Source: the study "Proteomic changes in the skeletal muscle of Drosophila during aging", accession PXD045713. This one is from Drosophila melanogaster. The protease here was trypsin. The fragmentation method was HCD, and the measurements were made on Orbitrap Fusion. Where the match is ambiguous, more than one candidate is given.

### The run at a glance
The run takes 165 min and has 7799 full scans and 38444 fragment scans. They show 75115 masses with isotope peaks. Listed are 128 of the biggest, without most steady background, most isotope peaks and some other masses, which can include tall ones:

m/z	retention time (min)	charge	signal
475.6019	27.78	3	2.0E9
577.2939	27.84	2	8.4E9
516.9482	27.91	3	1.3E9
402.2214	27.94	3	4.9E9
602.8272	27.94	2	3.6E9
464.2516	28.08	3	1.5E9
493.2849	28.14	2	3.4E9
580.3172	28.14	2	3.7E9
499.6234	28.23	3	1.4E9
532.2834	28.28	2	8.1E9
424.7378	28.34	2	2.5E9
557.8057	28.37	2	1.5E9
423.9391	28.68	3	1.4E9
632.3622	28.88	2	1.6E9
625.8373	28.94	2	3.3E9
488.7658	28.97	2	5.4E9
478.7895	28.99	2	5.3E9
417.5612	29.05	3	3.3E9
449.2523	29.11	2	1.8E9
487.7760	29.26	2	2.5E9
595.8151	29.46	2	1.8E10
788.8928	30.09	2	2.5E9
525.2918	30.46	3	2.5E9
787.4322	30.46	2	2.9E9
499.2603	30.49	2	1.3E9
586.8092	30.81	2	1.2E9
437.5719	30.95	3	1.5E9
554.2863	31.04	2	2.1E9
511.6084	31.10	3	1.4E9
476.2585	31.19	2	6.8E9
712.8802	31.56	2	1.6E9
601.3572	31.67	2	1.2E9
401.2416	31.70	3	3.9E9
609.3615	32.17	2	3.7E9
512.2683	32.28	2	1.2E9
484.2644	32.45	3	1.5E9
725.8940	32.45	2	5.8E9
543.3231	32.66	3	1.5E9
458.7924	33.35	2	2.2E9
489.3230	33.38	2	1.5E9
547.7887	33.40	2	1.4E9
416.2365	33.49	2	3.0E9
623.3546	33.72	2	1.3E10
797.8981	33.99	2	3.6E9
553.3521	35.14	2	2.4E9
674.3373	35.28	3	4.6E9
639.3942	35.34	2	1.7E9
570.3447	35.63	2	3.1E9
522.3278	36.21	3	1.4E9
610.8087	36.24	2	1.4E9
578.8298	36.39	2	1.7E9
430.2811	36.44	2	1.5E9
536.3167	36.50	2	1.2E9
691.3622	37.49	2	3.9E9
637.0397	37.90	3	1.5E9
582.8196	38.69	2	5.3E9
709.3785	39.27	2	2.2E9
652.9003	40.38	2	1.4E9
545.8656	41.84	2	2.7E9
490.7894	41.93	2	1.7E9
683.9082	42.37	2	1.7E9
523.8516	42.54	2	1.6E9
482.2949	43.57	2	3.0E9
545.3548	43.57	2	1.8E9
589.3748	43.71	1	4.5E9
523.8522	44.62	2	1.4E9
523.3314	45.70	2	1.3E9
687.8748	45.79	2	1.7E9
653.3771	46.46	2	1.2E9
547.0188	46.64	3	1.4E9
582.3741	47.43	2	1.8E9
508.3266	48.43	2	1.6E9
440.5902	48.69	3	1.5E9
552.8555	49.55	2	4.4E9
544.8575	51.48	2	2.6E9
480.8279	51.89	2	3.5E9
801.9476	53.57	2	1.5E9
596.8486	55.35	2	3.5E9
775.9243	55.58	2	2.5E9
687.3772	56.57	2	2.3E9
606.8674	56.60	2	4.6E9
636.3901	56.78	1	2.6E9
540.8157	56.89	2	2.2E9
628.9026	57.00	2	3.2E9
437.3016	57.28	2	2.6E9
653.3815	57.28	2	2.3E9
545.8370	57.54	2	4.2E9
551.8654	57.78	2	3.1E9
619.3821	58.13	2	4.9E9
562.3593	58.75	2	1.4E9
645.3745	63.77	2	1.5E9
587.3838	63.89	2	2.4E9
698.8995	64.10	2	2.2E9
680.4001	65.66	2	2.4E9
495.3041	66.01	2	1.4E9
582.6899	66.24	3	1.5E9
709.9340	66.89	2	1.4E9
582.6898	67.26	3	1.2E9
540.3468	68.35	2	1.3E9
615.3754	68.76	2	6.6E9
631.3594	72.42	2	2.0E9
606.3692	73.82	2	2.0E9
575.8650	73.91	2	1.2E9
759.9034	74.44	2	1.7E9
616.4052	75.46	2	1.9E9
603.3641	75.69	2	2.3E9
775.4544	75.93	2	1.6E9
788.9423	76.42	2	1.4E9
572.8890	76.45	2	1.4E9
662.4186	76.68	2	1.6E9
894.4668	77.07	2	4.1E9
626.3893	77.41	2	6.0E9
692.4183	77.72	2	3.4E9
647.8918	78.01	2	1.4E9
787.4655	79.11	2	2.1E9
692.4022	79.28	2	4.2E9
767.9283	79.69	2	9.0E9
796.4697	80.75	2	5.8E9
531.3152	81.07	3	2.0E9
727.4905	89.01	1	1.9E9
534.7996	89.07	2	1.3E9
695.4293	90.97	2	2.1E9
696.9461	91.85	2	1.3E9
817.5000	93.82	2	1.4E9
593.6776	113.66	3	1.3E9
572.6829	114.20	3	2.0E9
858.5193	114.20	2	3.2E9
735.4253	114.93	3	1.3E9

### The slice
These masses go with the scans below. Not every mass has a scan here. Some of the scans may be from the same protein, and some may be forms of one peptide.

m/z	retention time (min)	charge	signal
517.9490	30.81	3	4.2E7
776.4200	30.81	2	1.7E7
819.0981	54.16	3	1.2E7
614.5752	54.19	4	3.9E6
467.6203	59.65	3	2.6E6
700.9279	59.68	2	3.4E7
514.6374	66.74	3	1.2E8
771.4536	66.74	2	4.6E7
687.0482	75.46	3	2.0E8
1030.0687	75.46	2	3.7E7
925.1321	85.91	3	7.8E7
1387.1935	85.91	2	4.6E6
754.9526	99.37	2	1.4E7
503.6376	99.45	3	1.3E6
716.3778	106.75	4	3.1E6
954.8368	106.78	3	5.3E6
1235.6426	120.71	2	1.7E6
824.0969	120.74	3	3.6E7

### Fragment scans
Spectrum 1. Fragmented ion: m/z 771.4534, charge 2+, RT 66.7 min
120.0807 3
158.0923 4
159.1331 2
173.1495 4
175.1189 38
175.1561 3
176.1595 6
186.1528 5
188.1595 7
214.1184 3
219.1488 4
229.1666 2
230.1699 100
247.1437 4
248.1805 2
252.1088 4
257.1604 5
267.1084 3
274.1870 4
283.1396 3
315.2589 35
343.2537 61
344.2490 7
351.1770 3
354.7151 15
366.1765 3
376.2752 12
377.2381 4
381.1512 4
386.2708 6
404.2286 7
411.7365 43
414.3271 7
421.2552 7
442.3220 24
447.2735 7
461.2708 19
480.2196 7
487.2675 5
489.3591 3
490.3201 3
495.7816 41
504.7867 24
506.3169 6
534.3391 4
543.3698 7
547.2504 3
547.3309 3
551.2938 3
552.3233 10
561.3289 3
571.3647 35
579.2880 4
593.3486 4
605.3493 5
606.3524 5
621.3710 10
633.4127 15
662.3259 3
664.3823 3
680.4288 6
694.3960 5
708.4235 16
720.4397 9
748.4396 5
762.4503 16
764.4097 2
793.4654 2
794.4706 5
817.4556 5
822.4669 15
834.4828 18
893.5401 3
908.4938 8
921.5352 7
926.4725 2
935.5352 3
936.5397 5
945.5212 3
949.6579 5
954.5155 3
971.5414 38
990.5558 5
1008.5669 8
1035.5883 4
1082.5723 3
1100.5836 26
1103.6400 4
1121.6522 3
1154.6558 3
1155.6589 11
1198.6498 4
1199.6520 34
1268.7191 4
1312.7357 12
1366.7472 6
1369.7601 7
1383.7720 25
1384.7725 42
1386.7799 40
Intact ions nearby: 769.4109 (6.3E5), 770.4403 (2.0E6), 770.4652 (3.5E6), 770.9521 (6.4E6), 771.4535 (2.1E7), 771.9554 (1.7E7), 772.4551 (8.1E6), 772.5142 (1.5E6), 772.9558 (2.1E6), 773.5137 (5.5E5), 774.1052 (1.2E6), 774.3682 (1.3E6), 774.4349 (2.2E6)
Sequence: (tmt)-LVEHNVSIFVR
Match confidence: high
Source protein: ATP-citrate synthase (Q6AWP8)
Fragment ions: 175.1189 = y(1) | 274.1870 = y(2) | 421.2552 = y(3) | 534.3391 = y(4) | 621.3710 = y(5) | 720.4397 = y(6) | 834.4828 = y(7) | 971.5414 = y(8) | 1100.5836 = y(9) | 1199.6520 = y(10) | 343.2537 = b(1) | 442.3220 = b(2) | 571.3647 = b(3) | 708.4235 = b(4) | 822.4669 = b(5) | 411.7365 = b(5)^2 | 921.5352 = b(6) | 461.2708 = b(6)^2 | 1008.5669 = b(7) | 504.7867 = b(7)^2 | 1121.6522 = b(8) | 561.3289 = b(8)^2 | 1268.7191 = b(9) | 158.0923 = y(1)-NH3 | 257.1604 = y(2)-NH3 | 404.2286 = y(3)-NH3 | 817.4556 = y(7)-NH3 | 954.5155 = y(8)-NH3 | 1082.5723 = y(9)-H2O | 990.5558 = b(7)-H2O | 495.7816 = b(7)-H2O^2 | 1103.6400 = b(8)-H2O | 552.3233 = b(8)-H2O^2 | 315.2589 = a(1) | 414.3271 = a(2) | 543.3698 = a(3) | 680.4288 = a(4) | 794.4706 = a(5) | 893.5401 = a(6) | 762.4503 = parent-H2O^2 | 214.1184 = internal NV | 219.1488 = internal FV-CO | 247.1437 = internal FV | 252.1088 = internal HN | 267.1084 = internal EH | 351.1770 = internal HNV | 366.1765 = internal VEH | 381.1512 = internal EHN | 480.2196 = internal VEHN | 120.0807 = imm(F) | 230.1699 = cleaved tag

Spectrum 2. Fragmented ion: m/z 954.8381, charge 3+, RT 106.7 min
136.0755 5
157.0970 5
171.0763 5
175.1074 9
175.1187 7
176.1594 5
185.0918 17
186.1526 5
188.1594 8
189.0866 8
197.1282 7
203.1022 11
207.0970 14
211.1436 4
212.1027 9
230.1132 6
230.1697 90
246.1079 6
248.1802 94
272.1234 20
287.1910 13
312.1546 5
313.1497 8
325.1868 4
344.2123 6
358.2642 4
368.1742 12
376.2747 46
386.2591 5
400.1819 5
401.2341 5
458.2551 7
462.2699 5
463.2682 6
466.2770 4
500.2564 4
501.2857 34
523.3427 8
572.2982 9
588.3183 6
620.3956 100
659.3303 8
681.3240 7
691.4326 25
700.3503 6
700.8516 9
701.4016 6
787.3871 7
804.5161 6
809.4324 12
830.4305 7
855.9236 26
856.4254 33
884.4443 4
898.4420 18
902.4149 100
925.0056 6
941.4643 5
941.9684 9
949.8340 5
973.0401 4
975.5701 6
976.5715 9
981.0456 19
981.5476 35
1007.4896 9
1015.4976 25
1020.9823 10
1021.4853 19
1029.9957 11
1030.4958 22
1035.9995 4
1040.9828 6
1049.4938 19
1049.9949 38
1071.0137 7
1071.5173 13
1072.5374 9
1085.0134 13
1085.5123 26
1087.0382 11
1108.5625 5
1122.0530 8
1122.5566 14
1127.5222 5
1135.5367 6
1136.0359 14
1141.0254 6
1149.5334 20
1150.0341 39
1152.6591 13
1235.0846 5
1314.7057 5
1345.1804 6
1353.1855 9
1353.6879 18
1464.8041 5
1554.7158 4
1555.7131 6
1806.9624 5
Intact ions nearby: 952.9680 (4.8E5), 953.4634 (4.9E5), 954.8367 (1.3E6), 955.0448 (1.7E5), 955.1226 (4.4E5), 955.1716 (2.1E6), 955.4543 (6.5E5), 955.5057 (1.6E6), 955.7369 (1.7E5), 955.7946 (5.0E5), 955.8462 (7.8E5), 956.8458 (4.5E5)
Sequence: (tmt)-GGGGGGSQDLPMRPVDFSNLAPFK(tmt)
Match confidence: high
Source protein: ATP-dependent RNA helicase p62 (Rm62, P19109)
Fragment ions: 376.2747 = y(1) | 523.3427 = y(2) | 620.3956 = y(3) | 691.4326 = y(4) | 804.5161 = y(5) | 1152.6591 = y(8) | 981.0456 = y(15)^2 | 287.1910 = b(1) | 344.2123 = b(2) | 401.2341 = b(3) | 458.2551 = b(4) | 572.2982 = b(6) | 659.3303 = b(7) | 787.3871 = b(8) | 902.4149 = b(9) | 1015.4976 = b(10) | 700.3503 = b(13)^2 | 855.9236 = b(16)^2 | 1029.9957 = b(19)^2 | 1122.0530 = b(21)^2 | 358.2642 = y(1)-H2O | 1020.9823 = b(19)-H2O^2 | 1021.4853 = b(19)-NH3^2 | 312.1546 = internal PVD | 230.1697 = cleaved tag | 700.8516 = b(13)^2 isotope | 856.4254 = b(16)^2 isotope | 981.5476 = y(15)^2 isotope | 1030.4958 = b(19)^2 isotope | 1122.5566 = b(21)^2 isotope

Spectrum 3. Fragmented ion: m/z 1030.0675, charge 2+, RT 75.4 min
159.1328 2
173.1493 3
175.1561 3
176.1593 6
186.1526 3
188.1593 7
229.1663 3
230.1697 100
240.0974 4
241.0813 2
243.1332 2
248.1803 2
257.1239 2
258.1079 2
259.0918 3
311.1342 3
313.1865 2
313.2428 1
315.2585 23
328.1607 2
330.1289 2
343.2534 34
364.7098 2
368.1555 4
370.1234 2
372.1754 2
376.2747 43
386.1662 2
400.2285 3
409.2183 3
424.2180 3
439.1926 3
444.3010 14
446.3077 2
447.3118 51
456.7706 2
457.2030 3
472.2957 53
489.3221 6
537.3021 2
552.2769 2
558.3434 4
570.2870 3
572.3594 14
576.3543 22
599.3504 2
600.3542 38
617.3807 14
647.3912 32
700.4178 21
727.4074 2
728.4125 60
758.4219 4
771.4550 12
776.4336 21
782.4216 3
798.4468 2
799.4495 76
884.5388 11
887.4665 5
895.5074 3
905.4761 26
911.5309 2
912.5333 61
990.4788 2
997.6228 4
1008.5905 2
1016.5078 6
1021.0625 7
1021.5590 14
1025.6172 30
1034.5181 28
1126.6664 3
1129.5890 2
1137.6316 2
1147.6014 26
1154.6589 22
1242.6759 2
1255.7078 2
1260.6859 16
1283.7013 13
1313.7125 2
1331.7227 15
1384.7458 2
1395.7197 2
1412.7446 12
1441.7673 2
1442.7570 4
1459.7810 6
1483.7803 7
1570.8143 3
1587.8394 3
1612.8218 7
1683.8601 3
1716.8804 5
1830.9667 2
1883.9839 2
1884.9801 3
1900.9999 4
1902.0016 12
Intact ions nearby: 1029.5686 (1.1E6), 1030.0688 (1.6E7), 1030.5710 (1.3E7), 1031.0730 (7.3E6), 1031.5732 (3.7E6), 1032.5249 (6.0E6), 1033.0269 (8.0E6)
Sequence: (tmt)-LEQQALLEEEAEAK(tmt)
Match confidence: high
Source protein: Eukaryotic translation initiation factor 3 subunit J (eIF3j, Q7K550)
Fragment ions: 376.2747 = y(1) | 447.3118 = y(2) | 576.3543 = y(3) | 647.3912 = y(4) | 776.4336 = y(5) | 905.4761 = y(6) | 1034.5181 = y(7) | 1147.6014 = y(8) | 1260.6859 = y(9) | 1331.7227 = y(10) | 1459.7810 = y(11) | 1587.8394 = y(12) | 1716.8804 = y(13) | 343.2534 = b(1) | 472.2957 = b(2) | 600.3542 = b(3) | 728.4125 = b(4) | 799.4495 = b(5) | 912.5333 = b(6) | 1025.6172 = b(7) | 1154.6589 = b(8) | 1283.7013 = b(9) | 1412.7446 = b(10) | 1483.7803 = b(11) | 1612.8218 = b(12) | 1683.8601 = b(13) | 558.3434 = y(3)-H2O | 758.4219 = y(5)-H2O | 887.4665 = y(6)-H2O | 1016.5078 = y(7)-H2O | 1129.5890 = y(8)-H2O | 1242.6759 = y(9)-H2O | 1313.7125 = y(10)-H2O | 1441.7673 = y(11)-H2O | 1442.7570 = y(11)-NH3 | 1570.8143 = y(12)-NH3 | 782.4216 = b(5)-NH3 | 895.5074 = b(6)-NH3 | 1008.5905 = b(7)-NH3 | 1137.6316 = b(8)-NH3 | 1395.7197 = b(10)-NH3 | 315.2585 = a(1) | 444.3010 = a(2) | 572.3594 = a(3) | 700.4178 = a(4) | 771.4550 = a(5) | 884.5388 = a(6) | 997.6228 = a(7) | 1126.6664 = a(8) | 1255.7078 = a(9) | 1384.7458 = a(10) | 1021.0625 = parent-H2O^2 | 1021.5590 = parent-NH3^2 | 240.0974 = internal EQ-H2O | 241.0813 = internal EE-H2O | 243.1332 = internal LE | 257.1239 = internal QQ | 258.1079 = internal EQ | 259.0918 = internal EE | 313.1865 = internal QAL | 328.1607 = internal QQA | 330.1289 = internal EEA | 368.1555 = internal EQQ-H2O | 372.1754 = internal LEE | 386.1662 = internal EQQ | 457.2030 = internal EQQA | 230.1697 = cleaved tag

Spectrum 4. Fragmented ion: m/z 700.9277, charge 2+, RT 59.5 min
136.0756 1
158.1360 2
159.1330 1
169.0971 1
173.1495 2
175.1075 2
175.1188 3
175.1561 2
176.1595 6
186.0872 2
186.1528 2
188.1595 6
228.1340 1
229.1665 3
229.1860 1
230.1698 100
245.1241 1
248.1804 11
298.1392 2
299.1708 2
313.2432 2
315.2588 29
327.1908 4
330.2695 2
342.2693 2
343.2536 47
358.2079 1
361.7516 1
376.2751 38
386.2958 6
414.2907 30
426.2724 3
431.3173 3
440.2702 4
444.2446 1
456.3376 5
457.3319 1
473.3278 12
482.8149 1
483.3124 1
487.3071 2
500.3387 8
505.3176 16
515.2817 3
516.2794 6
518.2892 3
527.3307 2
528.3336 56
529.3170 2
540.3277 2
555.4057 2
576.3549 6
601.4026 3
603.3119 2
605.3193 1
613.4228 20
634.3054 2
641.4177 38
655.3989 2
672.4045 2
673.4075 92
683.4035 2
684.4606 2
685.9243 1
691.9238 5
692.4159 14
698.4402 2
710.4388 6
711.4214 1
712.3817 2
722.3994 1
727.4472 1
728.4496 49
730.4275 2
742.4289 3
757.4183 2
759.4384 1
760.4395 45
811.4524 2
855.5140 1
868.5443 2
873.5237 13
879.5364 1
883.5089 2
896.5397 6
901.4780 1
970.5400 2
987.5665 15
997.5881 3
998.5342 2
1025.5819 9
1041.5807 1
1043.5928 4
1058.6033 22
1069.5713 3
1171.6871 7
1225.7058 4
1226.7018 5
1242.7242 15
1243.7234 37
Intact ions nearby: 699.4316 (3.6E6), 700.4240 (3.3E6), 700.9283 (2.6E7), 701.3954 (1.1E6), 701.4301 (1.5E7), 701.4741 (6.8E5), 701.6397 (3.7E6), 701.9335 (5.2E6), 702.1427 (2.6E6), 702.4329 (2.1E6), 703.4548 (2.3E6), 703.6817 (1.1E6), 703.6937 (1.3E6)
Sequence: (tmt)-LANLSPAEK(tmt)
Match confidence: high
Source protein: Eukaryotic translation initiation factor 3 subunit J (eIF3j, Q7K550)
Fragment ions: 376.2751 = y(1) | 505.3176 = y(2) | 576.3549 = y(3) | 673.4075 = y(4) | 760.4395 = y(5) | 873.5237 = y(6) | 987.5665 = y(7) | 1058.6033 = y(8) | 343.2536 = b(1) | 414.2907 = b(2) | 528.3336 = b(3) | 641.4177 = b(4) | 728.4496 = b(5) | 896.5397 = b(7) | 1025.5819 = b(8) | 487.3071 = y(2)-H2O | 655.3989 = y(4)-H2O | 742.4289 = y(5)-H2O | 855.5140 = y(6)-H2O | 970.5400 = y(7)-NH3 | 1041.5807 = y(8)-NH3 | 710.4388 = b(5)-H2O | 711.4214 = b(5)-NH3 | 315.2588 = a(1) | 386.2958 = a(2) | 500.3387 = a(3) | 613.4228 = a(4) | 868.5443 = a(7) | 997.5881 = a(8) | 691.9238 = parent-H2O^2 | 692.4159 = parent-NH3^2 | 169.0971 = internal PA | 186.0872 = internal AN | 228.1340 = internal NL | 298.1392 = internal PAE | 299.1708 = internal ANL | 230.1698 = cleaved tag

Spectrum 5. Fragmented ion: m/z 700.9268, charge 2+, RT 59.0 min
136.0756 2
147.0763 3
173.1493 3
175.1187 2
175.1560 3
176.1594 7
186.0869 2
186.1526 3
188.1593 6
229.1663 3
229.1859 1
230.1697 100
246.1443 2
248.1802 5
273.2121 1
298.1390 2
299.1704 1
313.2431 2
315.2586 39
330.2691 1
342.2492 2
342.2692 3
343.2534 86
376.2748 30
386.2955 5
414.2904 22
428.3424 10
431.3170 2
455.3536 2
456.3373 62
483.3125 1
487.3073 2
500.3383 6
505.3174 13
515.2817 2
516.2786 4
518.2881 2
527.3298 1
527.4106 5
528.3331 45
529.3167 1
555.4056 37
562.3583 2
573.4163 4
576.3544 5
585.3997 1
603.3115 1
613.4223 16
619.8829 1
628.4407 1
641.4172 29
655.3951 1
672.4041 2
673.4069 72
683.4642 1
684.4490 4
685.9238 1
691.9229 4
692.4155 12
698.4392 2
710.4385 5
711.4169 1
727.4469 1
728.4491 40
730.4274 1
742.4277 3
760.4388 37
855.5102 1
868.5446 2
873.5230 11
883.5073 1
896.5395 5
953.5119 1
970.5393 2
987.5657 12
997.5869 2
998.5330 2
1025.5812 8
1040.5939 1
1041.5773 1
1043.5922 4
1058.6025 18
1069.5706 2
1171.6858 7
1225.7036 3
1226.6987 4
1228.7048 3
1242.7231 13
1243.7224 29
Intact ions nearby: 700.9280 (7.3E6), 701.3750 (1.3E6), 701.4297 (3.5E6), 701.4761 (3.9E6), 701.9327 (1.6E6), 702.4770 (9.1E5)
The same precursor as scan 4 and at about the same time. The peaks in common include scan 4's y(1), y(2), y(3), y(4), y(5), y(6), y(7) and y(8).
Sequence: (tmt)-LANLSPAEK(tmt)
Match confidence: high
Source protein: Eukaryotic translation initiation factor 3 subunit J (eIF3j, Q7K550)
Fragment ions: 376.2748 = y(1) | 505.3174 = y(2) | 576.3544 = y(3) | 673.4069 = y(4) | 760.4388 = y(5) | 873.5230 = y(6) | 987.5657 = y(7) | 1058.6025 = y(8) | 343.2534 = b(1) | 414.2904 = b(2) | 528.3331 = b(3) | 641.4172 = b(4) | 728.4491 = b(5) | 896.5395 = b(7) | 1025.5812 = b(8) | 487.3073 = y(2)-H2O | 655.3951 = y(4)-H2O | 742.4277 = y(5)-H2O | 855.5102 = y(6)-H2O | 970.5393 = y(7)-NH3 | 1040.5939 = y(8)-H2O | 1041.5773 = y(8)-NH3 | 710.4385 = b(5)-H2O | 711.4169 = b(5)-NH3 | 315.2586 = a(1) | 386.2955 = a(2) | 500.3383 = a(3) | 613.4223 = a(4) | 868.5446 = a(7) | 997.5869 = a(8) | 691.9229 = parent-H2O^2 | 692.4155 = parent-NH3^2 | 186.0869 = internal AN | 298.1390 = internal PAE | 299.1704 = internal ANL | 230.1697 = cleaved tag

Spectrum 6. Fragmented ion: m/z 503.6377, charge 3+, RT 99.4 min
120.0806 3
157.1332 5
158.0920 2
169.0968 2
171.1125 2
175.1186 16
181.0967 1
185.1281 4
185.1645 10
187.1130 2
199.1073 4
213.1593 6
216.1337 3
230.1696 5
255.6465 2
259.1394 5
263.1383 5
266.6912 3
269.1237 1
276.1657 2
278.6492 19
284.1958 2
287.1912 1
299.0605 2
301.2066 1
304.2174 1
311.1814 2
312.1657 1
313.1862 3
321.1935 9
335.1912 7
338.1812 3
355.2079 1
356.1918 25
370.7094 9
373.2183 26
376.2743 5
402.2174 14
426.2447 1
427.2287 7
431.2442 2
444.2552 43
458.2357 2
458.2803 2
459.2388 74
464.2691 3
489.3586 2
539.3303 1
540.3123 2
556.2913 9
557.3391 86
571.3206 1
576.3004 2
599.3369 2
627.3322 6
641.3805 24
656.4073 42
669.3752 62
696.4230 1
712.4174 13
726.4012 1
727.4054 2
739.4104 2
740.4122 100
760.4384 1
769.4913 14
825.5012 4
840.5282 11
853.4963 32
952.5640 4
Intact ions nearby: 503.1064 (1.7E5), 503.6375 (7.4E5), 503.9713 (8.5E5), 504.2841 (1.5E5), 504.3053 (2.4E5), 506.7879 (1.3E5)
Sequence: (tmt)-GDGPIALVLAPTR
Match confidence: high
Source protein: ATP-dependent RNA helicase p62 (Rm62, P19109)
Fragment ions: 175.1186 = y(1) | 276.1657 = y(2) | 373.2183 = y(3) | 187.1130 = y(3)^2 | 444.2552 = y(4) | 557.3391 = y(5) | 656.4073 = y(6) | 769.4913 = y(7) | 840.5282 = y(8) | 287.1912 = b(1) | 402.2174 = b(2) | 459.2388 = b(3) | 556.2913 = b(4) | 669.3752 = b(5) | 740.4122 = b(6) | 853.4963 = b(7) | 952.5640 = b(8) | 158.0920 = y(1)-NH3 | 259.1394 = y(2)-NH3 | 355.2079 = y(3)-H2O | 356.1918 = y(3)-NH3 | 426.2447 = y(4)-H2O | 427.2287 = y(4)-NH3 | 539.3303 = y(5)-H2O | 540.3123 = y(5)-NH3 | 431.2442 = a(3) | 641.3805 = a(5) | 712.4174 = a(6) | 825.5012 = a(7) | 157.1332 = internal IA-CO | 169.0968 = internal AP | 171.1125 = internal PT-CO | 181.0967 = internal PT-H2O | 185.1281 = internal IA | 185.1645 = internal LV-CO | 199.1073 = internal PT | 213.1593 = internal LV | 284.1958 = internal ALV | 230.1696 = cleaved tag

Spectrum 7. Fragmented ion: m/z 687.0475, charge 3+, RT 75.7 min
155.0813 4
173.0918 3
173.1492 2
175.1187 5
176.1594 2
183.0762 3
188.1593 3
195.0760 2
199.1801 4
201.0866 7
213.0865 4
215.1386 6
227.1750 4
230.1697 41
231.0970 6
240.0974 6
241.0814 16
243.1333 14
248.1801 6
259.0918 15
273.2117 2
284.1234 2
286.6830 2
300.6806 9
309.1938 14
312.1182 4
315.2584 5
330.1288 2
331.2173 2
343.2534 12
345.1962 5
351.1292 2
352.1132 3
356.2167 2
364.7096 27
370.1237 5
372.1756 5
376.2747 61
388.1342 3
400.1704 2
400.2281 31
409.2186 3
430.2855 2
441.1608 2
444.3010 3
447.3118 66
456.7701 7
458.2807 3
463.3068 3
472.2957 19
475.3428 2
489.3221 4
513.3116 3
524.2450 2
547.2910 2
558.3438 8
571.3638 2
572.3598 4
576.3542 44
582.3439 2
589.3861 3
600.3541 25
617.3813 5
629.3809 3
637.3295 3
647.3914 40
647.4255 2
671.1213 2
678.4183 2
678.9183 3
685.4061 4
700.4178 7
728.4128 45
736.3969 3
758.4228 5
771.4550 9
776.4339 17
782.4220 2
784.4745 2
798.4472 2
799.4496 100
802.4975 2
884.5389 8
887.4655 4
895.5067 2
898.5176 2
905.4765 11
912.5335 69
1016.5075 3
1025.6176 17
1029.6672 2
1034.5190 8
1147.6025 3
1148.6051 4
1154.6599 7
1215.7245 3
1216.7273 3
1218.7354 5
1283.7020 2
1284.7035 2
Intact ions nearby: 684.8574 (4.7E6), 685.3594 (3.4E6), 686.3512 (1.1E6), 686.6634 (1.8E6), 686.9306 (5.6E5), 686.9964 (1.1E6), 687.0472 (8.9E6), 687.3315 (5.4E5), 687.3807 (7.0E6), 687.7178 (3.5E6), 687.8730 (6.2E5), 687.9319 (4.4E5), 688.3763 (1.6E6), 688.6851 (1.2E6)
Same neutral mass as scan 3, in a different charge state and at about the same time. The peaks in common include scan 3's y(1), y(2), y(3), y(4), y(5), y(6), y(7) and y(8).
Sequence: (tmt)-LEQQALLEEEAEAK(tmt)
Match confidence: high
Source protein: Eukaryotic translation initiation factor 3 subunit J (eIF3j, Q7K550)
Fragment ions: 376.2747 = y(1) | 447.3118 = y(2) | 576.3542 = y(3) | 647.3914 = y(4) | 776.4339 = y(5) | 905.4765 = y(6) | 1034.5190 = y(7) | 1147.6025 = y(8) | 343.2534 = b(1) | 472.2957 = b(2) | 600.3541 = b(3) | 728.4128 = b(4) | 799.4496 = b(5) | 912.5335 = b(6) | 1025.6176 = b(7) | 1154.6599 = b(8) | 1283.7020 = b(9) | 430.2855 = y(2)-NH3 | 558.3438 = y(3)-H2O | 629.3809 = y(4)-H2O | 758.4228 = y(5)-H2O | 887.4655 = y(6)-H2O | 1016.5075 = y(7)-H2O | 582.3439 = b(3)-H2O | 782.4220 = b(5)-NH3 | 895.5067 = b(6)-NH3 | 315.2584 = a(1) | 444.3010 = a(2) | 572.3598 = a(3) | 700.4178 = a(4) | 771.4550 = a(5) | 884.5389 = a(6) | 173.0918 = internal EA-CO | 183.0762 = internal EA-H2O | 199.1801 = internal LL-CO | 201.0866 = internal EA | 215.1386 = internal LE-CO | 227.1750 = internal LL | 231.0970 = internal EE-CO | 241.0814 = internal EE-H2O | 243.1333 = internal LE | 259.0918 = internal EE | 312.1182 = internal EEA-H2O | 330.1288 = internal EEA | 356.2167 = internal LLE | 370.1237 = internal EEE-H2O | 372.1756 = internal LEE | 388.1342 = internal EEE | 230.1697 = cleaved tag | 1148.6051 = y(8) isotope | 1284.7035 = b(9) isotope

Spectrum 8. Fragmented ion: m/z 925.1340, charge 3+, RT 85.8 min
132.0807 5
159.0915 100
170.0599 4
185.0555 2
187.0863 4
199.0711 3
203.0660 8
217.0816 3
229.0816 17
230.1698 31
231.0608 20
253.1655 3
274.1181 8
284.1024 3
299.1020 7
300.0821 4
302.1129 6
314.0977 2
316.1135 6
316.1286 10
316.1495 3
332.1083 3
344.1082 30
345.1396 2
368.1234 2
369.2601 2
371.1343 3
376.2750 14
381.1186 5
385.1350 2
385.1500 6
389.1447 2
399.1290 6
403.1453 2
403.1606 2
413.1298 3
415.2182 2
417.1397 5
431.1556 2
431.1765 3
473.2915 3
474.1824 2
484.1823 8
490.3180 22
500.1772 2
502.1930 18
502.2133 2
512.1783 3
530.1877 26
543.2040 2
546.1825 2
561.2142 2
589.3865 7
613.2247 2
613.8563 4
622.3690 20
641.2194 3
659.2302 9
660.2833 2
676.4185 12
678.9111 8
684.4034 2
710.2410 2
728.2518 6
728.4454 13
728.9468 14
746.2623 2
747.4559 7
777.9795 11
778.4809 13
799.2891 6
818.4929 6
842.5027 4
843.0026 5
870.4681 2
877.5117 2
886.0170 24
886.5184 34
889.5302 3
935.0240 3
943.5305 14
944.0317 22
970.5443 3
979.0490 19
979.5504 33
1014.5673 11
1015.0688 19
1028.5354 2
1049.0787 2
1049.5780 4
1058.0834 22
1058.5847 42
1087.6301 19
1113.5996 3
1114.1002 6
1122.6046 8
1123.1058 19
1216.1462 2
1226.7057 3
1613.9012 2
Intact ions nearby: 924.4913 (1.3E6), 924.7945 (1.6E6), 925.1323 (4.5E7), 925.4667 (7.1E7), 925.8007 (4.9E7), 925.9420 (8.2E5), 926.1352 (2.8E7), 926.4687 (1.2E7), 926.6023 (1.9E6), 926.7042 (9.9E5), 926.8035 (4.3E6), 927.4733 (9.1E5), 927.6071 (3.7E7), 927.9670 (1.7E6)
Sequence: (ac)-ADDWESAADSEVVIRPTAAASVNK(tmt)
Match confidence: high
Source protein: Eukaryotic translation initiation factor 3 subunit J (eIF3j, Q7K550)
Fragment ions: 376.2750 = y(1) | 490.3180 = y(2) | 589.3865 = y(3) | 676.4185 = y(4) | 747.4559 = y(5) | 818.4929 = y(6) | 889.5302 = y(7) | 1087.6301 = y(9) | 622.3690 = y(10)^2 | 678.9111 = y(11)^2 | 728.4454 = y(12)^2 | 777.9795 = y(13)^2 | 842.5027 = y(14)^2 | 886.0170 = y(15)^2 | 943.5305 = y(16)^2 | 979.0490 = y(17)^2 | 1014.5673 = y(18)^2 | 1058.0834 = y(19)^2 | 1122.6046 = y(20)^2 | 229.0816 = b(2) | 344.1082 = b(3) | 530.1877 = b(4) | 659.2302 = b(5) | 746.2623 = b(6) | 473.2915 = y(2)-NH3 | 1226.7057 = y(10)-NH3 | 613.8563 = y(10)-NH3^2 | 877.5117 = y(15)-NH3^2 | 935.0240 = y(16)-NH3^2 | 970.5443 = y(17)-NH3^2 | 1049.0787 = y(19)-H2O^2 | 1049.5780 = y(19)-NH3^2 | 1113.5996 = y(20)-H2O^2 | 1114.1002 = y(20)-NH3^2 | 512.1783 = b(4)-H2O | 641.2194 = b(5)-H2O | 728.2518 = b(6)-H2O | 799.2891 = b(7)-H2O | 316.1135 = a(3) | 502.1930 = a(4) | 185.0555 = internal DS-H2O | 199.0711 = internal ES-H2O | 203.0660 = internal DS | 217.0816 = internal ES | 231.0608 = internal DD | 274.1181 = internal DW-CO | 302.1129 = internal DW | 314.0977 = internal DSE-H2O | 316.1286 = internal WE | 316.1495 = internal SEV | 332.1083 = internal DSE | 345.1396 = internal SAAD | 369.2601 = internal VIR | 385.1500 = internal WES-H2O | 403.1453 = internal ADSE | 403.1606 = internal WES | 415.2182 = internal SEVV | 417.1397 = internal DDW | 431.1556 = internal DWE | 431.1765 = internal DSEV | 546.1825 = internal DDWE | 159.0915 = imm(W) | 230.1698 = cleaved tag | 728.9468 = y(12)^2 isotope | 778.4809 = y(13)^2 isotope | 843.0026 = y(14)^2 isotope | 886.5184 = y(15)^2 isotope | 944.0317 = y(16)^2 isotope | 979.5504 = y(17)^2 isotope | 1015.0688 = y(18)^2 isotope | 1058.5847 = y(19)^2 isotope | 1123.1058 = y(20)^2 isotope

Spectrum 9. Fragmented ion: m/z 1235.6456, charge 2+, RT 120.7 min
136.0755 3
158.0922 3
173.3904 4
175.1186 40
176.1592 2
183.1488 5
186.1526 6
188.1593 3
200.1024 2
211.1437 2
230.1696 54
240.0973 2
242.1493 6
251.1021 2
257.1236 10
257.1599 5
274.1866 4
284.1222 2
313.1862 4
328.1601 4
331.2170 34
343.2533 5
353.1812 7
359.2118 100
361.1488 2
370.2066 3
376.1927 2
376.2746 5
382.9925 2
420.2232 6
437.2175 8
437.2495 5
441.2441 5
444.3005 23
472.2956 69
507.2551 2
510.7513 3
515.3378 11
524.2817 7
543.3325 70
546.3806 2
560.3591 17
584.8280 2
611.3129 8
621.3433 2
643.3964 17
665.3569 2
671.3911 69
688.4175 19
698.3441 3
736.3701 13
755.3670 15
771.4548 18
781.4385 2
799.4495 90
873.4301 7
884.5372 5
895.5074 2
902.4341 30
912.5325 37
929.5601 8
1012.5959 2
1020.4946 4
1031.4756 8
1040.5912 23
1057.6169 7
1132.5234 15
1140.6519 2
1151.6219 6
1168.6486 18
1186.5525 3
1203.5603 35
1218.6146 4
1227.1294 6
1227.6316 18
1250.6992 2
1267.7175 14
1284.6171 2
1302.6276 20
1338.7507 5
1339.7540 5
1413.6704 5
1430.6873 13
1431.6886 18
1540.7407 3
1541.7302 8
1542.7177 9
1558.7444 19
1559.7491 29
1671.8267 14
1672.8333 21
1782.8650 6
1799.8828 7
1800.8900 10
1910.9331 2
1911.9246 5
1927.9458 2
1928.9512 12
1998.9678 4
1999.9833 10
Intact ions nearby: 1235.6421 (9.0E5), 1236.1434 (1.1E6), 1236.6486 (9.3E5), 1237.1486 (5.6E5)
Sequence: (tmt)-ELAQQIQQVATEFGSSSYVR
Match confidence: high
Source protein: ATP-dependent RNA helicase p62 (Rm62, P19109)
Fragment ions: 175.1186 = y(1) | 274.1866 = y(2) | 437.2495 = y(3) | 524.2817 = y(4) | 611.3129 = y(5) | 698.3441 = y(6) | 755.3670 = y(7) | 902.4341 = y(8) | 1031.4756 = y(9) | 1132.5234 = y(10) | 1203.5603 = y(11) | 1302.6276 = y(12) | 1430.6873 = y(13) | 1558.7444 = y(14) | 1671.8267 = y(15) | 1799.8828 = y(16) | 1927.9458 = y(17) | 1998.9678 = y(18) | 359.2118 = b(1) | 472.2956 = b(2) | 543.3325 = b(3) | 671.3911 = b(4) | 799.4495 = b(5) | 912.5325 = b(6) | 1040.5912 = b(7) | 1168.6486 = b(8) | 1267.7175 = b(9) | 1338.7507 = b(10) | 158.0922 = y(1)-NH3 | 257.1599 = y(2)-NH3 | 420.2232 = y(3)-NH3 | 507.2551 = y(4)-NH3 | 1284.6171 = y(12)-H2O | 1413.6704 = y(13)-NH3 | 1540.7407 = y(14)-H2O | 1541.7302 = y(14)-NH3 | 1782.8650 = y(16)-NH3 | 1910.9331 = y(17)-NH3 | 781.4385 = b(5)-H2O | 895.5074 = b(6)-NH3 | 1151.6219 = b(8)-NH3 | 1250.6992 = b(9)-NH3 | 331.2170 = a(1) | 444.3005 = a(2) | 515.3378 = a(3) | 643.3964 = a(4) | 771.4548 = a(5) | 884.5372 = a(6) | 1012.5959 = a(7) | 1140.6519 = a(8) | 1227.1294 = parent-NH3^2 | 200.1024 = internal AQ | 242.1493 = internal QI | 251.1021 = internal SY | 257.1236 = internal QQ | 313.1862 = internal LAQ | 328.1601 = internal AQQ | 370.2066 = internal QQI | 441.2441 = internal LAQQ | 136.0755 = imm(Y) | 230.1696 = cleaved tag | 1227.6316 = parent-NH3^2 isotope | 1339.7540 = b(10) isotope | 1431.6886 = y(13) isotope | 1559.7491 = y(14) isotope | 1672.8333 = y(15) isotope | 1800.8900 = y(16) isotope | 1999.9833 = y(18) isotope

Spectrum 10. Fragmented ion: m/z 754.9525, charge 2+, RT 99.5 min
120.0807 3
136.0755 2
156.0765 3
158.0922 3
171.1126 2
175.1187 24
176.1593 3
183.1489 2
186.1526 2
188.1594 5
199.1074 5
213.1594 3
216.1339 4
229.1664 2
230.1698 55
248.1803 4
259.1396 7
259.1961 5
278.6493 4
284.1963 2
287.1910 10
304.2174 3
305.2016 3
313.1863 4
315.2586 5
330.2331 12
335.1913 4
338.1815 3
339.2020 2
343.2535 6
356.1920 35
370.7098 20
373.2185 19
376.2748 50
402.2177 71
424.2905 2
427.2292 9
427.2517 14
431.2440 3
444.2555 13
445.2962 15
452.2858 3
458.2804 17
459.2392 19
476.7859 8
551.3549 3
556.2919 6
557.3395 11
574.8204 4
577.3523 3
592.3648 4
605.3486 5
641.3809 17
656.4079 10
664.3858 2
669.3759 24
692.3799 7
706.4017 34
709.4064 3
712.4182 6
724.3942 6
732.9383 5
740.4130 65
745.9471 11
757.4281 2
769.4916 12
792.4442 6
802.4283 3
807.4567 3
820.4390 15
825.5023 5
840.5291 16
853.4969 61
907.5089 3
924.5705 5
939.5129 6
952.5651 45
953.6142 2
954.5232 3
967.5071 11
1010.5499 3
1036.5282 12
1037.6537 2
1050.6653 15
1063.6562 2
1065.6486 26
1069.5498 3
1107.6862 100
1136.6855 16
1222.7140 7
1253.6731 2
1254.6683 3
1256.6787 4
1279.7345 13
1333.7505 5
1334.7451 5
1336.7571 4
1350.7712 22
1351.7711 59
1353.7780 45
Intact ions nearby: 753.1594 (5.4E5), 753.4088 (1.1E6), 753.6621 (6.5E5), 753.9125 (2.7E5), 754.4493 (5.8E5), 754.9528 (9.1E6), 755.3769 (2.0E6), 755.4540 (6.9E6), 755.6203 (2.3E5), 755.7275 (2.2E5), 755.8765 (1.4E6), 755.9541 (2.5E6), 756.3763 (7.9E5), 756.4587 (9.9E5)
Same neutral mass as scan 6, in a different charge state and at about the same time. Recurring here: scan 6's b(8), y(1), y(3), y(4), y(5), y(6), y(7) and y(8).
Sequence: (tmt)-GDGPIALVLAPTR
Match confidence: high
Source protein: ATP-dependent RNA helicase p62 (Rm62, P19109)
Fragment ions: 175.1187 = y(1) | 373.2185 = y(3) | 444.2555 = y(4) | 557.3395 = y(5) | 656.4079 = y(6) | 769.4916 = y(7) | 840.5291 = y(8) | 953.6142 = y(9) | 1050.6653 = y(10) | 1107.6862 = y(11) | 1222.7140 = y(12) | 287.1910 = b(1) | 402.2177 = b(2) | 459.2392 = b(3) | 556.2919 = b(4) | 669.3759 = b(5) | 740.4130 = b(6) | 853.4969 = b(7) | 952.5651 = b(8) | 1065.6486 = b(9) | 1136.6855 = b(10) | 158.0922 = y(1)-NH3 | 259.1396 = y(2)-NH3 | 356.1920 = y(3)-NH3 | 427.2292 = y(4)-NH3 | 259.1961 = a(1) | 431.2440 = a(3) | 641.3809 = a(5) | 712.4182 = a(6) | 825.5023 = a(7) | 924.5705 = a(8) | 1037.6537 = a(9) | 745.9471 = parent-H2O^2 | 171.1126 = internal PT-CO | 199.1074 = internal PT | 213.1594 = internal LV | 284.1963 = internal ALV | 339.2020 = internal GPIA | 230.1698 = cleaved tag

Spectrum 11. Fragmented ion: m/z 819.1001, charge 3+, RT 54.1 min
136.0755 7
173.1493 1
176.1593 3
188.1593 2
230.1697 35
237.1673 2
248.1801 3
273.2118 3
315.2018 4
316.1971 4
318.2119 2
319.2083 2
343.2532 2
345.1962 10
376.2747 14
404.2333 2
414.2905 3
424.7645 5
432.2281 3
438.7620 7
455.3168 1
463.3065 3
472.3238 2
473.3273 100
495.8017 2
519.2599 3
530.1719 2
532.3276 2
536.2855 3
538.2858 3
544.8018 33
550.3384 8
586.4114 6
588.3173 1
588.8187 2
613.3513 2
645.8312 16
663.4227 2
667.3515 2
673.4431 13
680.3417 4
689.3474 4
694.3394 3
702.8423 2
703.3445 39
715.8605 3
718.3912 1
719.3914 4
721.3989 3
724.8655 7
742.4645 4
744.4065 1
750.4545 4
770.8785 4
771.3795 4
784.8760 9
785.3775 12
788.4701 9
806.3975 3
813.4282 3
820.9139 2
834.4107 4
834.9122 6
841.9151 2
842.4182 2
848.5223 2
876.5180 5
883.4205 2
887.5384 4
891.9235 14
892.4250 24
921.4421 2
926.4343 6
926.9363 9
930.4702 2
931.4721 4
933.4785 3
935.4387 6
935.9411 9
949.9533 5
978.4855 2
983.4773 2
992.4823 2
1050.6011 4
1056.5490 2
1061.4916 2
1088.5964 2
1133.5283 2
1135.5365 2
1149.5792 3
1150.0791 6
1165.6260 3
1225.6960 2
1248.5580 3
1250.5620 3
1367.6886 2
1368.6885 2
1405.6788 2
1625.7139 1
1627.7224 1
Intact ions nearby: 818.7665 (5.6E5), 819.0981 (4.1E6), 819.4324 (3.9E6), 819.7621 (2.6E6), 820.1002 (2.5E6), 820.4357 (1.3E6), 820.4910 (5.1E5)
Sequence: (tmt)-DSSK(tmt)PDSDDYVDSIPK(tmt)
Match confidence: high
Source protein: ATP-dependent RNA helicase p62 (Rm62, P19109)
Fragment ions: 376.2747 = y(1) | 473.3273 = y(2) | 237.1673 = y(2)^2 | 586.4114 = y(3) | 673.4431 = y(4) | 788.4701 = y(5) | 887.5384 = y(6) | 1050.6011 = y(7) | 1165.6260 = y(8) | 1367.6886 = y(10) | 345.1962 = b(1) | 432.2281 = b(2) | 519.2599 = b(3) | 876.5180 = b(4) | 438.7620 = b(4)^2 | 1088.5964 = b(6) | 544.8018 = b(6)^2 | 588.3173 = b(7)^2 | 645.8312 = b(8)^2 | 1405.6788 = b(9) | 703.3445 = b(9)^2 | 784.8760 = b(10)^2 | 834.4107 = b(11)^2 | 891.9235 = b(12)^2 | 935.4387 = b(13)^2 | 455.3168 = y(2)-H2O | 536.2855 = b(6)-NH3^2 | 694.3394 = b(9)-H2O^2 | 926.4343 = b(13)-H2O^2 | 983.4773 = b(14)-NH3^2 | 404.2333 = a(2) | 848.5223 = a(4) | 813.4282 = parent-NH3^3 | 530.1719 = internal PDSDD | 532.3276 = internal SSK(tmt) | 136.0755 = imm(Y) | 230.1697 = cleaved tag | 588.8187 = b(7)^2 isotope | 785.3775 = b(10)^2 isotope | 834.9122 = b(11)^2 isotope | 892.4250 = b(12)^2 isotope | 926.9363 = b(13)-H2O^2 isotope | 935.9411 = b(13)^2 isotope | 1368.6885 = y(10) isotope

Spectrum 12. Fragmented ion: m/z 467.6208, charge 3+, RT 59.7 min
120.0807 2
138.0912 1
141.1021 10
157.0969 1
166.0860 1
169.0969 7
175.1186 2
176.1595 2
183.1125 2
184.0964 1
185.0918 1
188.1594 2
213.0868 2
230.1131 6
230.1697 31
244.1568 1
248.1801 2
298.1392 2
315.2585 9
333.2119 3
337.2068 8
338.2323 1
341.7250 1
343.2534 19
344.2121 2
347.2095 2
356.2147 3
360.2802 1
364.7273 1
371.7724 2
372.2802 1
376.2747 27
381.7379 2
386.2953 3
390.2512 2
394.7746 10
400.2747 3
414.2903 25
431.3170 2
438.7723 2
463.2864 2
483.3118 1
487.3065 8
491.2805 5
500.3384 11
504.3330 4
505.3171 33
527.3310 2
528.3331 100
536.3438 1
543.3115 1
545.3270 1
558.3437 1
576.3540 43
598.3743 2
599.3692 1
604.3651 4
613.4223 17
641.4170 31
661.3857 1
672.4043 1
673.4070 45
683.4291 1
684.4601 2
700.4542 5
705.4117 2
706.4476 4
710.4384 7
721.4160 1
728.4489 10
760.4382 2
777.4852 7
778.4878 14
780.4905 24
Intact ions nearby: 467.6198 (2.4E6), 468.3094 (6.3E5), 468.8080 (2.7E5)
The same neutral mass as scan 4, in a different charge state and at about the same time. The peaks in common include scan 4's b(3), b(4), b(5), y(1), y(2), y(3), y(4) and y(5).
Sequence: (tmt)-LANLSPAEK(tmt)
Match confidence: high
Source protein: Eukaryotic translation initiation factor 3 subunit J (eIF3j, Q7K550)
Fragment ions: 376.2747 = y(1) | 505.3171 = y(2) | 576.3540 = y(3) | 673.4070 = y(4) | 337.2068 = y(4)^2 | 760.4382 = y(5) | 343.2534 = b(1) | 414.2903 = b(2) | 528.3331 = b(3) | 641.4170 = b(4) | 728.4489 = b(5) | 487.3065 = y(2)-H2O | 244.1568 = y(2)-H2O^2 | 558.3437 = y(3)-H2O | 710.4384 = b(5)-H2O | 315.2585 = a(1) | 386.2953 = a(2) | 500.3384 = a(3) | 613.4223 = a(4) | 700.4542 = a(5) | 141.1021 = internal PA-CO | 157.0969 = internal SP-CO | 169.0969 = internal PA | 185.0918 = internal SP | 298.1392 = internal PAE | 230.1697 = cleaved tag

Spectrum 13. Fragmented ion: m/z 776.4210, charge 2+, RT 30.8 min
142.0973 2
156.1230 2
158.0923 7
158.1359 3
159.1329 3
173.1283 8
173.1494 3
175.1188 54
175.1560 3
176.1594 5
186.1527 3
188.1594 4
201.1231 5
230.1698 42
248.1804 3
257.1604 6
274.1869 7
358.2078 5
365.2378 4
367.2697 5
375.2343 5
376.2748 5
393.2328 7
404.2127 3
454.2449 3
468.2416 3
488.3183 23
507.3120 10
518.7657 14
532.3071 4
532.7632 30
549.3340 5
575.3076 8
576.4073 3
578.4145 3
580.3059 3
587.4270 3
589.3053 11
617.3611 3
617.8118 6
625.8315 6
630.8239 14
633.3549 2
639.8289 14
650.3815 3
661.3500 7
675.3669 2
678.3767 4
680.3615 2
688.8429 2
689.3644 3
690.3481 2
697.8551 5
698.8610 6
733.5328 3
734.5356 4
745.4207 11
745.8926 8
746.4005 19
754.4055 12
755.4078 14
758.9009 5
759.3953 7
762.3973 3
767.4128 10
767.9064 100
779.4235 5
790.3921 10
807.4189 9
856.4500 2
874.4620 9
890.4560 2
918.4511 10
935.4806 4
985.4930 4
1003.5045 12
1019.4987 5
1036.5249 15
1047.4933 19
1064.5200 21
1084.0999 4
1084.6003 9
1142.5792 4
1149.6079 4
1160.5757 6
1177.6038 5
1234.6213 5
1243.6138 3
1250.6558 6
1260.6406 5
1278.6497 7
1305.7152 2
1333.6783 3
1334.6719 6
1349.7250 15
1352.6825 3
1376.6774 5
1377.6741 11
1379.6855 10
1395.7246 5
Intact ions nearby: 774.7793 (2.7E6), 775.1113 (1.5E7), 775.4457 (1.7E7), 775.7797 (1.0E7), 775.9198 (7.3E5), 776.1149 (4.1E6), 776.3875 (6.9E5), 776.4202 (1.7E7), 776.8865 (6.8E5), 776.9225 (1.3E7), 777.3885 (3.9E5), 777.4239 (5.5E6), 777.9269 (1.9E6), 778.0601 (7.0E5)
Sequence: (tmt)-YREEQEITVR
Match confidence: high
Source protein: ATP-dependent RNA helicase p62 (Rm62, P19109)
Fragment ions: 175.1188 = y(1) | 274.1869 = y(2) | 375.2343 = y(3) | 488.3183 = y(4) | 617.3611 = y(5) | 745.4207 = y(6) | 874.4620 = y(7) | 1003.5045 = y(8) | 580.3059 = y(9)^2 | 393.2328 = b(1) | 549.3340 = b(2) | 678.3767 = b(3) | 807.4189 = b(4) | 935.4806 = b(5) | 468.2416 = b(5)^2 | 1064.5200 = b(6) | 532.7632 = b(6)^2 | 1177.6038 = b(7) | 589.3053 = b(7)^2 | 1278.6497 = b(8) | 639.8289 = b(8)^2 | 689.3644 = b(9)^2 | 158.0923 = y(1)-NH3 | 257.1604 = y(2)-NH3 | 358.2078 = y(3)-NH3 | 856.4500 = y(7)-H2O | 985.4930 = y(8)-H2O | 1142.5792 = y(9)-NH3 | 532.3071 = b(2)-NH3 | 661.3500 = b(3)-NH3 | 790.3921 = b(4)-NH3 | 918.4511 = b(5)-NH3 | 1047.4933 = b(6)-NH3 | 1160.5757 = b(7)-NH3 | 1260.6406 = b(8)-H2O | 630.8239 = b(8)-H2O^2 | 680.3615 = b(9)-H2O^2 | 365.2378 = a(1) | 650.3815 = a(3) | 779.4235 = a(4) | 1036.5249 = a(6) | 1149.6079 = a(7) | 1250.6558 = a(8) | 767.4128 = parent-H2O^2 | 767.9064 = parent-NH3^2 | 173.1283 = internal TV-CO | 201.1231 = internal TV | 230.1698 = cleaved tag

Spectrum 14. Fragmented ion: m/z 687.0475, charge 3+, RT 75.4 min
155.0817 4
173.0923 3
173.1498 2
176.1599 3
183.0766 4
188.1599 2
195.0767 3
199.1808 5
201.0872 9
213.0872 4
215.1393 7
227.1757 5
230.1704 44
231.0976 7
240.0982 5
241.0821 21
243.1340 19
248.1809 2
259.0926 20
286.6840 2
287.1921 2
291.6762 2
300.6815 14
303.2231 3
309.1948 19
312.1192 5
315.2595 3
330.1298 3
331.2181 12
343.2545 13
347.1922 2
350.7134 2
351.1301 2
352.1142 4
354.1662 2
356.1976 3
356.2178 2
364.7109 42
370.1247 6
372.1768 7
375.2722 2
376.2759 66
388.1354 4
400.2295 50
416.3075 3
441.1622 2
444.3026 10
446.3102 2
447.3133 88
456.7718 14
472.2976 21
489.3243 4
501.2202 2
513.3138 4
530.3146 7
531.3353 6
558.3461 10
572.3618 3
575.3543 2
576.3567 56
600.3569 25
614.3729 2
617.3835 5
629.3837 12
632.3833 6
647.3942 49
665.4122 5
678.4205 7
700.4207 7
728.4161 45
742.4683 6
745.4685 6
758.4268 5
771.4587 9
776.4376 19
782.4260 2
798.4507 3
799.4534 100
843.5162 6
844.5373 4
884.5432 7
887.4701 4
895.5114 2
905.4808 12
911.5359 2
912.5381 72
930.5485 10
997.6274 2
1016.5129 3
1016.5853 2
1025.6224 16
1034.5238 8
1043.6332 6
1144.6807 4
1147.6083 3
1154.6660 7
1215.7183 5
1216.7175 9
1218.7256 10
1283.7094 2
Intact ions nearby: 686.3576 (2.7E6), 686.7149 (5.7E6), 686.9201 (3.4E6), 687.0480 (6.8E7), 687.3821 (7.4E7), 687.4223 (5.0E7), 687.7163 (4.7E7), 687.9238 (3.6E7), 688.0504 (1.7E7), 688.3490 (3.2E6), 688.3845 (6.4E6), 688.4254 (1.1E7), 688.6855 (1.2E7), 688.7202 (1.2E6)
Same precursor as scan 7 and at about the same time. Shared peaks include scan 7's y(1), y(2), y(3), y(4), y(5), y(6), y(7) and y(8).
Sequence: (tmt)-LEQQALLEEEAEAK(tmt)
Match confidence: high
Source protein: Eukaryotic translation initiation factor 3 subunit J (eIF3j, Q7K550)
Fragment ions: 376.2759 = y(1) | 447.3133 = y(2) | 576.3567 = y(3) | 647.3942 = y(4) | 776.4376 = y(5) | 905.4808 = y(6) | 1034.5238 = y(7) | 1147.6083 = y(8) | 343.2545 = b(1) | 472.2976 = b(2) | 600.3569 = b(3) | 728.4161 = b(4) | 799.4534 = b(5) | 912.5381 = b(6) | 1025.6224 = b(7) | 1154.6660 = b(8) | 1283.7094 = b(9) | 558.3461 = y(3)-H2O | 629.3837 = y(4)-H2O | 758.4268 = y(5)-H2O | 887.4701 = y(6)-H2O | 1016.5129 = y(7)-H2O | 782.4260 = b(5)-NH3 | 895.5114 = b(6)-NH3 | 315.2595 = a(1) | 444.3026 = a(2) | 572.3618 = a(3) | 700.4207 = a(4) | 771.4587 = a(5) | 884.5432 = a(6) | 997.6274 = a(7) | 173.0923 = internal EA-CO | 183.0766 = internal EA-H2O | 199.1808 = internal LL-CO | 201.0872 = internal EA | 215.1393 = internal LE-CO | 227.1757 = internal LL | 231.0976 = internal EE-CO | 241.0821 = internal EE-H2O | 243.1340 = internal LE | 259.0926 = internal EE | 312.1192 = internal EEA-H2O | 330.1298 = internal EEA | 354.1662 = internal LEE-H2O | 356.2178 = internal LLE | 370.1247 = internal EEE-H2O | 372.1768 = internal LEE | 388.1354 = internal EEE | 501.2202 = internal LEEE | 230.1704 = cleaved tag

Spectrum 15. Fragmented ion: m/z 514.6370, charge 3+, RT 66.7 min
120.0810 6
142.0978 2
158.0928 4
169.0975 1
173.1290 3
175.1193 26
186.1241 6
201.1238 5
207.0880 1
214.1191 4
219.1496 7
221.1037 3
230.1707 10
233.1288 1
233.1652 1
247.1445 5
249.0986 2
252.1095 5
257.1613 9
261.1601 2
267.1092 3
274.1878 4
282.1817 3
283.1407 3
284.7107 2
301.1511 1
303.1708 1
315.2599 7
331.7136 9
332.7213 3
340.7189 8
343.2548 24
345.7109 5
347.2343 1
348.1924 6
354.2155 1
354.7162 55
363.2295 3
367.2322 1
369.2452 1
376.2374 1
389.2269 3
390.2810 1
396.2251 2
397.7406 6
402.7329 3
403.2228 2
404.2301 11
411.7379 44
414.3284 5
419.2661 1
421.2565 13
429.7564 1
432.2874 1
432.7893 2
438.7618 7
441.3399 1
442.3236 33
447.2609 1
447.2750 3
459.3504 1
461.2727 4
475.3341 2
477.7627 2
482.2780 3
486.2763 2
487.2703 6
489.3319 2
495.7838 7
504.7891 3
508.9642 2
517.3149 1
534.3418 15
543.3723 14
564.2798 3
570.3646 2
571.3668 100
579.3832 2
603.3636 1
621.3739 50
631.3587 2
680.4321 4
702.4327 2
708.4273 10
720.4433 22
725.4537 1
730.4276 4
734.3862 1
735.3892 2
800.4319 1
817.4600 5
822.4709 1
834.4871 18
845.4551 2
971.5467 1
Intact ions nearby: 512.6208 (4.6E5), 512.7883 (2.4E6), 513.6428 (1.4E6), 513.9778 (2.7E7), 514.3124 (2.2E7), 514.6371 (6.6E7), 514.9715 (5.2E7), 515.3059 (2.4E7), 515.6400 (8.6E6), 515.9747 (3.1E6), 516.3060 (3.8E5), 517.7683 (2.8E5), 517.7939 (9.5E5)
Same neutral mass as scan 1, in a different charge state and at about the same time. Shared peaks include scan 1's y(1), y(2), y(3), y(4), y(5), y(6), y(7) and y(8).
Sequence: (tmt)-LVEHNVSIFVR
Match confidence: high
Source protein: ATP-citrate synthase (Q6AWP8)
Fragment ions: 175.1193 = y(1) | 274.1878 = y(2) | 421.2565 = y(3) | 534.3418 = y(4) | 621.3739 = y(5) | 720.4433 = y(6) | 834.4871 = y(7) | 971.5467 = y(8) | 486.2763 = y(8)^2 | 343.2548 = b(1) | 442.3236 = b(2) | 571.3668 = b(3) | 708.4273 = b(4) | 354.7162 = b(4)^2 | 822.4709 = b(5) | 411.7379 = b(5)^2 | 461.2727 = b(6)^2 | 504.7891 = b(7)^2 | 158.0928 = y(1)-NH3 | 257.1613 = y(2)-NH3 | 404.2301 = y(3)-NH3 | 517.3149 = y(4)-NH3 | 603.3636 = y(5)-H2O | 702.4327 = y(6)-H2O | 817.4600 = y(7)-NH3 | 477.7627 = y(8)-NH3^2 | 345.7109 = b(4)-H2O^2 | 402.7329 = b(5)-H2O^2 | 403.2228 = b(5)-NH3^2 | 495.7838 = b(7)-H2O^2 | 315.2599 = a(1) | 414.3284 = a(2) | 543.3723 = a(3) | 680.4321 = a(4) | 508.9642 = parent-NH3^3 | 173.1290 = internal SI-CO | 186.1241 = internal NV-CO | 201.1238 = internal SI | 214.1191 = internal NV | 219.1496 = internal FV-CO | 233.1652 = internal IF-CO | 247.1445 = internal FV | 249.0986 = internal EH-H2O | 252.1095 = internal HN | 261.1601 = internal IF | 267.1092 = internal EH | 283.1407 = internal NVS-H2O | 301.1511 = internal NVS | 348.1924 = internal SIF | 447.2609 = internal VSIF | 120.0810 = imm(F) | 230.1707 = cleaved tag

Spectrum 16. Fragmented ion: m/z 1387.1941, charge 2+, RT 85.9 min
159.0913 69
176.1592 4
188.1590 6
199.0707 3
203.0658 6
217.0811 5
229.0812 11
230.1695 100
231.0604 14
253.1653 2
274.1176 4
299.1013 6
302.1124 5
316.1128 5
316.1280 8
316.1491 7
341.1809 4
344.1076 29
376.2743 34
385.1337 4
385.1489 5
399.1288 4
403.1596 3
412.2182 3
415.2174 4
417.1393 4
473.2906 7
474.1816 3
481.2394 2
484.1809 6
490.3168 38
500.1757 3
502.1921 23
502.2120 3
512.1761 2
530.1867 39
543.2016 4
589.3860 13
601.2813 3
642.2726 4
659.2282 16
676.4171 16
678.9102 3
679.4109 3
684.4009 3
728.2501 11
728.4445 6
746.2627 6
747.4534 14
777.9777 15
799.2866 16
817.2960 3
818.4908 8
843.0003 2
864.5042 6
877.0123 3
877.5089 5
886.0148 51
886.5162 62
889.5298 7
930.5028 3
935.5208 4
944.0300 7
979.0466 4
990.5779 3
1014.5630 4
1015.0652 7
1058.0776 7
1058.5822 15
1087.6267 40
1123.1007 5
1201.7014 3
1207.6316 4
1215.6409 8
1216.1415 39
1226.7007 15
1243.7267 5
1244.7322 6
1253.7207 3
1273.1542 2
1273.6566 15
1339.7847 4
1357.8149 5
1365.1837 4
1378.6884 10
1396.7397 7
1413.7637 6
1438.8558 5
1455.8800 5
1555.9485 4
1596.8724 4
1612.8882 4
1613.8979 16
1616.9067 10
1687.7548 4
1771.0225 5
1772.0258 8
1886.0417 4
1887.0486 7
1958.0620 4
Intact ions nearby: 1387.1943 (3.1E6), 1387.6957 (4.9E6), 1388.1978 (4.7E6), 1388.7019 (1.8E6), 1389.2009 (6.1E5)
Same neutral mass as scan 8, in a different charge state and at about the same time. Shared peaks include scan 8's y(7), y(9), y(12)^2, y(13)^2, y(15)^2, y(17)^2, y(18)^2 and y(19)^2.
Sequence: (ac)-ADDWESAADSEVVIRPTAAASVNK(tmt)
Match confidence: high
Source protein: Eukaryotic translation initiation factor 3 subunit J (eIF3j, Q7K550)
Fragment ions: 376.2743 = y(1) | 490.3168 = y(2) | 589.3860 = y(3) | 676.4171 = y(4) | 747.4534 = y(5) | 818.4908 = y(6) | 889.5298 = y(7) | 990.5779 = y(8) | 1087.6267 = y(9) | 1243.7267 = y(10) | 1455.8800 = y(12) | 728.4445 = y(12)^2 | 777.9777 = y(13)^2 | 1771.0225 = y(15) | 886.0148 = y(15)^2 | 1886.0417 = y(16) | 979.0466 = y(17)^2 | 1014.5630 = y(18)^2 | 1058.0776 = y(19)^2 | 1215.6409 = y(21)^2 | 1273.1542 = y(22)^2 | 229.0812 = b(2) | 344.1076 = b(3) | 530.1867 = b(4) | 659.2282 = b(5) | 746.2627 = b(6) | 817.2960 = b(7) | 473.2906 = y(2)-NH3 | 1226.7007 = y(10)-NH3 | 1339.7847 = y(11)-NH3 | 1438.8558 = y(12)-NH3 | 877.0123 = y(15)-H2O^2 | 877.5089 = y(15)-NH3^2 | 512.1761 = b(4)-H2O | 728.2501 = b(6)-H2O | 799.2866 = b(7)-H2O | 316.1128 = a(3) | 502.1921 = a(4) | 1378.6884 = parent-NH3^2 | 199.0707 = internal ES-H2O | 203.0658 = internal DS | 217.0811 = internal ES | 231.0604 = internal DD | 274.1176 = internal DW-CO | 302.1124 = internal DW | 316.1280 = internal WE | 316.1491 = internal SEV | 341.1809 = internal PTAA | 385.1489 = internal WES-H2O | 403.1596 = internal WES | 412.2182 = internal PTAAA | 415.2174 = internal SEVV | 417.1393 = internal DDW | 159.0913 = imm(W) | 230.1695 = cleaved tag | 886.5162 = y(15)^2 isotope | 1015.0652 = y(18)^2 isotope | 1058.5822 = y(19)^2 isotope | 1244.7322 = y(10) isotope | 1772.0258 = y(15) isotope | 1887.0486 = y(16) isotope

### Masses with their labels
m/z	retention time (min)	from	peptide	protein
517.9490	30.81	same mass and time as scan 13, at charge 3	(tmt)-YREEQEITVR	Rm62
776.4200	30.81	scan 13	(tmt)-YREEQEITVR	Rm62
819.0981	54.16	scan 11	(tmt)-DSSK(tmt)PDSDDYVDSIPK(tmt)	Rm62
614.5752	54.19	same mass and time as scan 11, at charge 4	(tmt)-DSSK(tmt)PDSDDYVDSIPK(tmt)	Rm62
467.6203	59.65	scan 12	(tmt)-LANLSPAEK(tmt)	eIF3j
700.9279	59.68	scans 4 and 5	(tmt)-LANLSPAEK(tmt)	eIF3j
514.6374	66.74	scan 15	(tmt)-LVEHNVSIFVR	ATP-citrate synthase (Q6AWP8)
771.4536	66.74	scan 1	(tmt)-LVEHNVSIFVR	ATP-citrate synthase (Q6AWP8)
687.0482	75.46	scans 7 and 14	(tmt)-LEQQALLEEEAEAK(tmt)	eIF3j
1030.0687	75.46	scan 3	(tmt)-LEQQALLEEEAEAK(tmt)	eIF3j
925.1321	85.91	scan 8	(ac)-ADDWESAADSEVVIRPTAAASVNK(tmt)	eIF3j
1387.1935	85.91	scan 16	(ac)-ADDWESAADSEVVIRPTAAASVNK(tmt)	eIF3j
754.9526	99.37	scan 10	(tmt)-GDGPIALVLAPTR	Rm62
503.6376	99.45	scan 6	(tmt)-GDGPIALVLAPTR	Rm62
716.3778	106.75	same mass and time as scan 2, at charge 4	(tmt)-GGGGGGSQDLPMRPVDFSNLAPFK(tmt)	Rm62
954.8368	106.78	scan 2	(tmt)-GGGGGGSQDLPMRPVDFSNLAPFK(tmt)	Rm62
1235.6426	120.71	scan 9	(tmt)-ELAQQIQQVATEFGSSSYVR	Rm62
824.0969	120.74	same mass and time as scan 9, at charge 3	(tmt)-ELAQQIQQVATEFGSSSYVR	Rm62

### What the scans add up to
- Scans 2, 6, 9, 10, 11 and 13: 5 peptides of ATP-dependent RNA helicase p62 (Rm62, P19109). These scans cover residues 102-117, 220-243, 264-273 and 352-384 of its 719 residues.
- Scans 3, 4, 5, 7, 8, 12, 14 and 16: 3 peptides of Eukaryotic translation initiation factor 3 subunit J (eIF3j, Q7K550). These scans cover residues 2-25, 70-83 and 85-93 of its 236 residues.